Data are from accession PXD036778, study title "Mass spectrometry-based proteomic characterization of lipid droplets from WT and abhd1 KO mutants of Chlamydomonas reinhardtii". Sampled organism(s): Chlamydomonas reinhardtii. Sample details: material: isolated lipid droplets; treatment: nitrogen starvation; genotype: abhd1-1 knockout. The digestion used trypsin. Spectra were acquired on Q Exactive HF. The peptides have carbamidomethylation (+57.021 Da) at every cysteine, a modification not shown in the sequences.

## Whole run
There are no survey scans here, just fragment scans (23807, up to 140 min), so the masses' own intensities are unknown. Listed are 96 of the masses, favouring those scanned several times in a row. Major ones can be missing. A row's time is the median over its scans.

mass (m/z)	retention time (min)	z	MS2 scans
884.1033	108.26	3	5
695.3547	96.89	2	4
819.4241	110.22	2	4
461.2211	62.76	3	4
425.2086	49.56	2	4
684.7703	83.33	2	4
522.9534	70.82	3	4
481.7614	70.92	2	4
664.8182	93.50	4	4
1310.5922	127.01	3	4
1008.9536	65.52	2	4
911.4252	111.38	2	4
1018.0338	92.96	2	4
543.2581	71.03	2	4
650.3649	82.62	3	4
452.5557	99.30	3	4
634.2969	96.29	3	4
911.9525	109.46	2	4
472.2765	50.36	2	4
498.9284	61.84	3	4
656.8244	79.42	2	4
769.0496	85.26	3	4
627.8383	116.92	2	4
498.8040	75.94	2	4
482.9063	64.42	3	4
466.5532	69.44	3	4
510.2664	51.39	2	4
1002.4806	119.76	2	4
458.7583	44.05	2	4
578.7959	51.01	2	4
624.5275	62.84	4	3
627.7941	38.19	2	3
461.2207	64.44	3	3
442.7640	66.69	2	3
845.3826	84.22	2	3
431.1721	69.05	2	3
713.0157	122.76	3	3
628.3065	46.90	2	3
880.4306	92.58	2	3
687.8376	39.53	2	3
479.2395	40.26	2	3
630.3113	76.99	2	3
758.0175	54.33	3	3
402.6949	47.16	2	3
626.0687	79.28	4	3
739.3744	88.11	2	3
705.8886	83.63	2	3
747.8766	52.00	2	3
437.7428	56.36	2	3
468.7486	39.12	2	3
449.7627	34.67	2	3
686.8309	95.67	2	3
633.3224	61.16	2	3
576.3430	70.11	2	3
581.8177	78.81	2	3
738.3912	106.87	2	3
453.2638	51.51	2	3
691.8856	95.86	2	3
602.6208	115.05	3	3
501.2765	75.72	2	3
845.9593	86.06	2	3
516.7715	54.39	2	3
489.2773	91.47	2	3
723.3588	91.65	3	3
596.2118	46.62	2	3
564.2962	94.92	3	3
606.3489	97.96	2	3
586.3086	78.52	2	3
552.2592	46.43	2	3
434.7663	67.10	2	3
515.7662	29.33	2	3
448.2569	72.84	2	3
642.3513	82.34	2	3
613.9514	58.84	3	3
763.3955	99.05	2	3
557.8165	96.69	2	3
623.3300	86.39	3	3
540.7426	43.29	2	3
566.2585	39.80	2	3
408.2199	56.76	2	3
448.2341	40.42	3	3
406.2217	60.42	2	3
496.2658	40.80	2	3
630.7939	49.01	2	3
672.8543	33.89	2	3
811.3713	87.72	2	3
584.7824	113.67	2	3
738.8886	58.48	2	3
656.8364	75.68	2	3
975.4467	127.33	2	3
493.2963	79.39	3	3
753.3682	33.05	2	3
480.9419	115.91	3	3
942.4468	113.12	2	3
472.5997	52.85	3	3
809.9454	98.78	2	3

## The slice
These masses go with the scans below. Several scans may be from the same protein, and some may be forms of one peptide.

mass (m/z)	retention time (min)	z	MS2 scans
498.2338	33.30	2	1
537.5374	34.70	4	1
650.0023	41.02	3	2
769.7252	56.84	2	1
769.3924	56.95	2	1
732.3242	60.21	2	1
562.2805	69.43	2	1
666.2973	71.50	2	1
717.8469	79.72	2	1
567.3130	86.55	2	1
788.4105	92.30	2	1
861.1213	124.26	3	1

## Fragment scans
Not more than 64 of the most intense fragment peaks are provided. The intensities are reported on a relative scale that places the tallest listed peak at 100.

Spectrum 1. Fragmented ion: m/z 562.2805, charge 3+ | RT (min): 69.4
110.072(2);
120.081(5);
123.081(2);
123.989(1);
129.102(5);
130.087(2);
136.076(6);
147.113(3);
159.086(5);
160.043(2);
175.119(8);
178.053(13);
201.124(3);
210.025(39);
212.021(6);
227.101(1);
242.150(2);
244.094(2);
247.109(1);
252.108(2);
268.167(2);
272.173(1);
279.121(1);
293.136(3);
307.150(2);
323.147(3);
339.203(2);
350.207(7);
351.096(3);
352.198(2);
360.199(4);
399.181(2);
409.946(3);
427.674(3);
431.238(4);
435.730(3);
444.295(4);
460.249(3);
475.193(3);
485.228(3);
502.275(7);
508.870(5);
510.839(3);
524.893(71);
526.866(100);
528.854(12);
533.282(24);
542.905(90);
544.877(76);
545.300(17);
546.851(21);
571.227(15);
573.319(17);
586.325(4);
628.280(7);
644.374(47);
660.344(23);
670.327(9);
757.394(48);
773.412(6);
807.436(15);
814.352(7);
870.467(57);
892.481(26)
Interpretation: TLHM[Oxidation]EWLPSAAAAGGR with an M+1 precursor
Estimated probability: 98%
From: Uncharacterized protein (CHLRE_09g412850v5, A0A2K3DFR9)
Fragment annotation: y1 (175.12) | y4 (360.20) | y5 (431.24) | y6 (502.28) | y7 (573.32) | y8 (660.34) | y9 (757.39) | y10 (870.47) | b3 (352.20) | b5 (628.28) | b6 (814.35) | Imm-H (110.07)

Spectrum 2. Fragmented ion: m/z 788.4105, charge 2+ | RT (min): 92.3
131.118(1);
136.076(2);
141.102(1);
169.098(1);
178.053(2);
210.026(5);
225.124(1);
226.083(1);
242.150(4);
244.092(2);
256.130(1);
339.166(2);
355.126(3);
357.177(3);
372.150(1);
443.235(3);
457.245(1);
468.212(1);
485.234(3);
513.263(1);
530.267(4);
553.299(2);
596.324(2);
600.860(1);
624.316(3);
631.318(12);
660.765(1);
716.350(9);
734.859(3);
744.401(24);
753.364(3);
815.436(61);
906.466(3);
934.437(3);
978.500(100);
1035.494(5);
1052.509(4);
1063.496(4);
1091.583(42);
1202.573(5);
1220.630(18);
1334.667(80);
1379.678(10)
Interpretation: LQNELYALTSGGGPR
Estimated probability: 99%
From: Uncharacterized protein (CHLRE_09g412850v5, A0A2K3DFR9)
Fragment annotation: y5 (443.24) | y6 (530.27) | y7 (631.32) | y8 (744.40) | y9 (815.44) | y10 (978.50) | y11 (1091.58) | y12 (1220.63) | y13 (1334.67) | b2 (242.15) | b4 (485.23) | b2-NH3 (225.12) | b3-NH3 (339.17) | b4-NH3 (468.21) | internal NE-H2O (226.08) | internal NE (244.09) | internal NEL (357.18) | internal QNE (372.15) | Imm-Y (136.08)

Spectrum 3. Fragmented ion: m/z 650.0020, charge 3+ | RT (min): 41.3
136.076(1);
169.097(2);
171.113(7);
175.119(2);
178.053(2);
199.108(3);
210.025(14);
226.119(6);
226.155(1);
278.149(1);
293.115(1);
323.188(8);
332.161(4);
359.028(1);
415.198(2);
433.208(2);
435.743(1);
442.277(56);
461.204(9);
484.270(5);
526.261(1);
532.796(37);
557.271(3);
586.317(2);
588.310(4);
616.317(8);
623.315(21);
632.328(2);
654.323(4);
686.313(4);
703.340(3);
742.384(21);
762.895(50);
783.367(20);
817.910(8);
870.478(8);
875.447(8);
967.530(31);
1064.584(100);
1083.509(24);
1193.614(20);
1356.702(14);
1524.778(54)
Interpretation: TPPQPAYEPPKGQDPAVR
Estimated probability: 99%
From: Uncharacterized protein (CHLRE_16g685700v5, A8ISB6)
Fragment annotation: y1 (175.12) | y4 (442.28) | y7 (742.38) | y8 (870.48) | y8 2+ (435.74) | y9 (967.53) | y9 2+ (484.27) | y10 (1064.58) | y10 2+ (532.80) | y12 (1356.70) | y14 (1524.78) | y14 2+ (762.90) | y16 2+ (875.45) | y17 3+ (616.32) | b2 (199.11) | b12 2+ (632.33) | y11-H2O 2+ (588.31) | y15-H2O 2+ (817.91) | b3-H2O (278.15) | b12-H2O 2+ (623.32) | a2 (171.11) | internal PA (169.10) | internal PQ (226.12) | internal PK (226.16) | internal YE (293.12) | internal PAY (332.16) | internal PAYE (461.20) | internal PKGQD (526.26) | internal PQPAY (557.27) | internal PPQPAY (654.32) | internal PQPAYE (686.31) | Imm-Y (136.08)

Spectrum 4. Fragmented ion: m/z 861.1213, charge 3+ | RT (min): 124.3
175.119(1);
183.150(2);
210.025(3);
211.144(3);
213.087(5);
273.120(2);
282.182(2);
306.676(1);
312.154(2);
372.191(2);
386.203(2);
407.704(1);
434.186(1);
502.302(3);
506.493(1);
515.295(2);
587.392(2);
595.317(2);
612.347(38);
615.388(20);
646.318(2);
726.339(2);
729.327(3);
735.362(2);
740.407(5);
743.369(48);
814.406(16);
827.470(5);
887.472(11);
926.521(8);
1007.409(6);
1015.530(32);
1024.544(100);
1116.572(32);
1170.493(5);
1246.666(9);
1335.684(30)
Interpretation: SSSTAPTPPPPLLPDVPLAPGTTPDR
Estimated probability: 90%
From: Uncharacterized protein (CHLRE_09g412850v5, A0A2K3DFR9)
Fragment annotation: y1 (175.12) | y6 (646.32) | y7 (743.37) | y7 2+ (372.19) | y8 (814.41) | y8 2+ (407.70) | y10 (1024.54) | y13 (1335.68) | b5 (434.19) | b8 (729.33) | b13 (1246.67) | y2-NH3 (273.12) | y7-NH3 (726.34) | internal PL-CO (183.15) | internal PL (211.14) | internal PD (213.09) | internal PLA (282.18) | internal PDV (312.15) | internal PPPPL (502.30) | internal PPPPLL (615.39)

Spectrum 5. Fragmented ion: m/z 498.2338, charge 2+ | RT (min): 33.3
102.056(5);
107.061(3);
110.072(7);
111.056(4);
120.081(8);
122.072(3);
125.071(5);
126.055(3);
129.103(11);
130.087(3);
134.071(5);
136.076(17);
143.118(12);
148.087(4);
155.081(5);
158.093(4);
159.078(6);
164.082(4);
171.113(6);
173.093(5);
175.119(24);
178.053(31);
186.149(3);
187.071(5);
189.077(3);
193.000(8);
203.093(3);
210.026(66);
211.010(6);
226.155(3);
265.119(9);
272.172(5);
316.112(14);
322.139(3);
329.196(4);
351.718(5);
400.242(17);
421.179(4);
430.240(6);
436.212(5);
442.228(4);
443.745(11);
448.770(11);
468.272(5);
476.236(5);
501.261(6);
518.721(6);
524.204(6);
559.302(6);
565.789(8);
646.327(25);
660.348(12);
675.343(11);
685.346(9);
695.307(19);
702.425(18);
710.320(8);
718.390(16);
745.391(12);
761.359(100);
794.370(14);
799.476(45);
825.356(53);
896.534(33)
Interpretation: AVDSFM[Oxidation]GPR
Estimated probability: 99%
From: CHCH domain-containing protein (CHLRE_02g146700v5, A0A2K3E3V3)
Fragment annotation: y1 (175.12) | y2 (272.17) | y3 (329.20) | y7 (825.36) | b2 (171.11) | y1-NH3 (158.09) | y5-CH4SO (559.30) | y6-CH4SO (646.33) | y7-CH4SO (761.36) | a2 (143.12) | Imm-F (120.08)

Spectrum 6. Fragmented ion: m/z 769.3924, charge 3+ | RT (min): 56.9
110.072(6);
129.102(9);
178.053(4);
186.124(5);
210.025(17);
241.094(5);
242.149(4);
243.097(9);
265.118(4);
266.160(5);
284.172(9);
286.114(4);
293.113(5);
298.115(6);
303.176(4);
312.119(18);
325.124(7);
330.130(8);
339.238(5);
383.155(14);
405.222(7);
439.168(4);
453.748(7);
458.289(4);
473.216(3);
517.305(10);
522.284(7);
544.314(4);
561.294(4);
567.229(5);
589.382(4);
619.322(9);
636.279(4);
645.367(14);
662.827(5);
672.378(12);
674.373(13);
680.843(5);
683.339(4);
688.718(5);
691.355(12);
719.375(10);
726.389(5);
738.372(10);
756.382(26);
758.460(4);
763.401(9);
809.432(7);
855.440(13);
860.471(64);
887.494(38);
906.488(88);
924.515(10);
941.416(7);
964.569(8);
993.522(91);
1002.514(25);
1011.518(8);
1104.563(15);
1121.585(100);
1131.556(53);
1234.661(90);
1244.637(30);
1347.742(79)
Interpretation: GGGGGGGGGASTSVLLQSPHQQLQR
Estimated probability: 90%
From: Uncharacterized protein (CHLRE_09g412850v5, A0A2K3DFR9)
Fragment annotation: y2 (303.18) | y4 (544.31) | y5 (672.38) | y6 (809.43) | y6 2+ (405.22) | y7 (906.49) | y7 2+ (453.75) | y8 (993.52) | y9 (1121.59) | y9 2+ (561.29) | y10 (1234.66) | y11 (1347.74) | y11 2+ (674.37) | b5 (286.11) | y9-NH3 (1104.56) | b6-H2O (325.12) | b8-H2O (439.17) | b10-H2O (567.23) | b14-H2O (941.42) | internal LQ (242.15) | Imm-H (110.07)

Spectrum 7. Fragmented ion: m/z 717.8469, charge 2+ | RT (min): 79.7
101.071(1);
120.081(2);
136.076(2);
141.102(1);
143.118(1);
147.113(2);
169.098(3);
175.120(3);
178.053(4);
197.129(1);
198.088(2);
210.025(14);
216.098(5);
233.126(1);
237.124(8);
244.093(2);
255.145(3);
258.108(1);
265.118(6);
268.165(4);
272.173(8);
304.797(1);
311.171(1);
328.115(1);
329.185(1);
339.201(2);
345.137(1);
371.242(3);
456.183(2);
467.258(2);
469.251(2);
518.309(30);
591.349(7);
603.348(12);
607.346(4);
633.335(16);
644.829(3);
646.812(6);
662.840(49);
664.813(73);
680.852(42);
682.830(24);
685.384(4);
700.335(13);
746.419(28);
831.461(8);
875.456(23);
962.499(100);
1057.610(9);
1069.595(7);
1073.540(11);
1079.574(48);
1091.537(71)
Interpretation: GASQESELDFVPR
Estimated probability: 99%
From: Uncharacterized protein (CHLRE_17g722750v5, A8J6H7)
Fragment annotation: y1 (175.12) | y2 (272.17) | y3 (371.24) | y4 (518.31) | y5 (633.34) | y6 (746.42) | y7 (875.46) | y8 (962.50) | y9 (1091.54) | b3 (216.10) | y2-NH3 (255.15) | y9-H2O (1073.54) | b3-H2O (198.09) | a2 (101.07) | internal VP (197.13) | internal QE (258.11) | Imm-F (120.08)

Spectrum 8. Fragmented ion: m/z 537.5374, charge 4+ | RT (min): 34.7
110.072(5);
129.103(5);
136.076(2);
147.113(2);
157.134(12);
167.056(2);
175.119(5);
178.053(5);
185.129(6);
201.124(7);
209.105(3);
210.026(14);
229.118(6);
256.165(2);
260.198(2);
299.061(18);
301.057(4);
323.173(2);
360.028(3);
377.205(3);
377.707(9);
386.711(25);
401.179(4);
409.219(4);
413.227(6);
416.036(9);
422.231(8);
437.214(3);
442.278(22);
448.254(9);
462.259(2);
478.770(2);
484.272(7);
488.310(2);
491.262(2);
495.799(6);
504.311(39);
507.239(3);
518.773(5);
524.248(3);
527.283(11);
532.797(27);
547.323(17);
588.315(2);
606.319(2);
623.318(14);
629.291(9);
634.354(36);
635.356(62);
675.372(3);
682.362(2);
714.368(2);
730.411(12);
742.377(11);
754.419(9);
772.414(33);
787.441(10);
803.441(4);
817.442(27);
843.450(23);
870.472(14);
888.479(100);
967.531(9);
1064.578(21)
Relative to scan 3, this peptide measures about 199.14 Da heavier. Recurring here: that scan's y1, y4, y7, y8, y9, y9 2+, y10 and y10 2+.
Interpretation: AKTPPQPAYEPPKGQDPAVR
Estimated probability: 90%
From: Uncharacterized protein (CHLRE_16g685700v5, A8ISB6)
Fragment annotation: y1 (175.12) | y4 (442.28) | y7 (742.38) | y8 (870.47) | y9 (967.53) | y9 2+ (484.27) | y10 (1064.58) | y10 2+ (532.80) | y13 2+ (714.37) | y11-H2O 2+ (588.32) | b6-NH3 (606.32) | Imm-Y (136.08)

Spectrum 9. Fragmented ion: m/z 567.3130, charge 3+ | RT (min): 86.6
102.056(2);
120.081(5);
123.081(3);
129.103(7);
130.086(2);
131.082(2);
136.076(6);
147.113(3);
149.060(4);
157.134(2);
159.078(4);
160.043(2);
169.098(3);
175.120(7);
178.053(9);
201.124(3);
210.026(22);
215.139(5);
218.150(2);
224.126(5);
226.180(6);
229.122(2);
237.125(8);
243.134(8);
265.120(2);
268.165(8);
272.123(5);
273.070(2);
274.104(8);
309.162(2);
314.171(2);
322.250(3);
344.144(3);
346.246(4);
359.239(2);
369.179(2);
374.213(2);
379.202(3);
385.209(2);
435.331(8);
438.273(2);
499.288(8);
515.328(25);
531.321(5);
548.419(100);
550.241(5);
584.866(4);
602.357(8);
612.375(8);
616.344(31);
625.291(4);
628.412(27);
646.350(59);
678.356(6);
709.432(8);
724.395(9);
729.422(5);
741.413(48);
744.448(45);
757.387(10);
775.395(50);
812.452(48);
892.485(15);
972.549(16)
Interpretation: KVGDVLEAIEGGADKAK
Estimated probability: 99%
From: Uncharacterized protein (CHLRE_13g567600v5, A8HRZ4)
Fragment annotation: y1 (147.11) | y2 (218.15) | y3 (346.25) | y7 (646.35) | y8 (775.40) | b5 (499.29) | b6 (612.38) | b7 (741.41) | b8 (812.45) | y1-H2O (129.10) | y1-NH3 (130.09) | y2-NH3 (201.12) | y8-H2O (757.39) | y8-H2O 2+ (379.20) | b3-NH3 (268.17) | b7-NH3 (724.40) | internal VGD (272.12) | internal LEA (314.17) | internal GDVL (385.21) | Imm-E (102.06)

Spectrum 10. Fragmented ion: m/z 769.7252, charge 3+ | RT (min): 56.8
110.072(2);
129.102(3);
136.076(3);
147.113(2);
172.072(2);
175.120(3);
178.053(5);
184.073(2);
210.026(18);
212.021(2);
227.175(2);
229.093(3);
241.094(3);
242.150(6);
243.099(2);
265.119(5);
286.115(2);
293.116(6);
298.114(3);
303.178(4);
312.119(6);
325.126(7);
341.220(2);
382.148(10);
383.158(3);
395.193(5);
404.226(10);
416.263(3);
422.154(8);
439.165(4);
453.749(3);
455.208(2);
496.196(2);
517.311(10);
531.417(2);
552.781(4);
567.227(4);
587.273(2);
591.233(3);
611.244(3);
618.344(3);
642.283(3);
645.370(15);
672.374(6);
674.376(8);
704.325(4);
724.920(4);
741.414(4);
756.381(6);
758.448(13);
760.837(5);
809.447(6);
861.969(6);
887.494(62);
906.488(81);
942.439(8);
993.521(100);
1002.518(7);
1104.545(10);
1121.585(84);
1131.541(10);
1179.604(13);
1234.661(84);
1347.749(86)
Interpretation: GGGGGGGGGASTSVLLQSPHQQLQR with an M+1 precursor
Estimated probability: 99%
From: Uncharacterized protein (CHLRE_09g412850v5, A0A2K3DFR9)
Fragment annotation: y1 (175.12) | y2 (303.18) | y3 (416.26) | y5 (672.37) | y6 (809.45) | y7 (906.49) | y7 2+ (453.75) | y8 (993.52) | y9 (1121.59) | y10 (1234.66) | y11 (1347.75) | y11 2+ (674.38) | b3 (172.07) | b4 (229.09) | b5 (286.12) | y9-NH3 (1104.55) | y9-NH3 2+ (552.78) | b6-H2O (325.13) | b7-H2O (382.15) | b8-H2O (439.17) | b9-H2O (496.20) | b10-H2O (567.23) | internal LL (227.18) | internal LQ (242.15) | Imm-H (110.07)

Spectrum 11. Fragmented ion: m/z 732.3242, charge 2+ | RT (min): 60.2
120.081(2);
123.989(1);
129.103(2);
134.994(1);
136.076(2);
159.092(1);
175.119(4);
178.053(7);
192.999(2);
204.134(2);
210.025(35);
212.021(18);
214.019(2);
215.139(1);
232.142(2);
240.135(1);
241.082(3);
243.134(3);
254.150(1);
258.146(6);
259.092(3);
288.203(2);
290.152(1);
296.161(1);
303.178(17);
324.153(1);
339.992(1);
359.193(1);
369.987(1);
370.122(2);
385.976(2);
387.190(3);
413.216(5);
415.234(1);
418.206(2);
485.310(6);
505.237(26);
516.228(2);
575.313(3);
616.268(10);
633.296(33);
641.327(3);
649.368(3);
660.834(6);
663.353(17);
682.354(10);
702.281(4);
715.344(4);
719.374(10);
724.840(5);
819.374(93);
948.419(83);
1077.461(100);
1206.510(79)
Interpretation: SGLEEEWQSDAGR
Estimated probability: 99%
From: Uncharacterized protein (CHLRE_09g412850v5, A0A2K3DFR9)
Fragment annotation: y1 (175.12) | y2 (232.14) | y3 (303.18) | y4 (418.21) | y5 (505.24) | y6 (633.30) | y7 (819.37) | y8 (948.42) | y9 (1077.46) | y10 (1206.51) | b3 (258.15) | b4 (387.19) | b5 (516.23) | y6-NH3 (616.27) | b3-H2O (240.14) | a4 (359.19) | internal LE-CO (215.14) | internal EE-H2O (241.08) | internal LE (243.13) | internal EE (259.09) | Imm-W (159.09)

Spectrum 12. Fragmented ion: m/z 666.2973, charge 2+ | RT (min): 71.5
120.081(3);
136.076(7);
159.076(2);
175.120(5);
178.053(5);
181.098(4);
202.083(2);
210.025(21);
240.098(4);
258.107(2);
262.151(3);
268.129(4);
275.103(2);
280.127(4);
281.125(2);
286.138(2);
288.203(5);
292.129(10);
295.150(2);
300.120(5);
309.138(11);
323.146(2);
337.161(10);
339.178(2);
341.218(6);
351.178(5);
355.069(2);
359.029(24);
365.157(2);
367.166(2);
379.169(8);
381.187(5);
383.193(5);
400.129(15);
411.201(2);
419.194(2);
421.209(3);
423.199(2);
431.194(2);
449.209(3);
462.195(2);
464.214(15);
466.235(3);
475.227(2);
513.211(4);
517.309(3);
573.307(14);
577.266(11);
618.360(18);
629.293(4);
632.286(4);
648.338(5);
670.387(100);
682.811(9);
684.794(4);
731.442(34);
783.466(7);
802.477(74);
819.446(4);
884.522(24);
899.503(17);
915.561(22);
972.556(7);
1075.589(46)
Interpretation: YQPSTYQPSNF
Estimated probability: 90%
From: Uncharacterized protein (CHLRE_02g083650v5, A8I885)
Fragment annotation: y2 (280.13) | y3 (367.17) | y4 (464.21) | b2 (292.13) | b5 (577.27) | b2-NH3 (275.10) | Imm-F (120.08) | Imm-Y (136.08)
Likely co-fragmented peptide: EQCLALTTQLR, charge 2, m/z 666.85; its peaks: y1 (175.12) | b2 (258.11) | y2 (288.20) | y4 (517.31) | y5 (618.36) | y6 (731.44) | y7 (802.48) | y8 (915.56) | y9 (1075.59)

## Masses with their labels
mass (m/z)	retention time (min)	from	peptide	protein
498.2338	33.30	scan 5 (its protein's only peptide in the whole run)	AVDSFM[Oxidation]GPR	CHCH domain-containing protein (A0A2K3E3V3) (rests on one peptide)
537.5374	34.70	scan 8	AKTPPQPAYEPPKGQDPAVR	Uncharacterized protein (A8ISB6)
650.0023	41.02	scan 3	TPPQPAYEPPKGQDPAVR	Uncharacterized protein (A8ISB6)
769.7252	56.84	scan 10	GGGGGGGGGASTSVLLQSPHQQLQR with an M+1 precursor	Uncharacterized protein (A0A2K3DFR9)
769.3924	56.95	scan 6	GGGGGGGGGASTSVLLQSPHQQLQR	Uncharacterized protein (A0A2K3DFR9)
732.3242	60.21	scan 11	SGLEEEWQSDAGR	Uncharacterized protein (A0A2K3DFR9)
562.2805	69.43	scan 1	TLHM[Oxidation]EWLPSAAAAGGR with an M+1 precursor	Uncharacterized protein (A0A2K3DFR9)
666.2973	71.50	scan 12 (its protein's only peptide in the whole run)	YQPSTYQPSNF	Uncharacterized protein (A8I885) (rests on one peptide)
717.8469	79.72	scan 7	GASQESELDFVPR	Uncharacterized protein (A8J6H7)
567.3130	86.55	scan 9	KVGDVLEAIEGGADKAK	Uncharacterized protein (A8HRZ4)
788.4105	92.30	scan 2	LQNELYALTSGGGPR	Uncharacterized protein (A0A2K3DFR9)
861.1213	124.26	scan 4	SSSTAPTPPPPLLPDVPLAPGTTPDR	Uncharacterized protein (A0A2K3DFR9)

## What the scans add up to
- Scans 1, 2, 4, 6, 10 and 11: 5 peptides of Uncharacterized protein (CHLRE_09g412850v5, A0A2K3DFR9). These scans cover residues 208-233, 1022-1036, 1070-1085 and 1196-1233 of its 1239 residues.
- Scans 3 and 8: 2 peptides of Uncharacterized protein (CHLRE_16g685700v5, A8ISB6). These scans cover residues 193-212 of its 216 residues.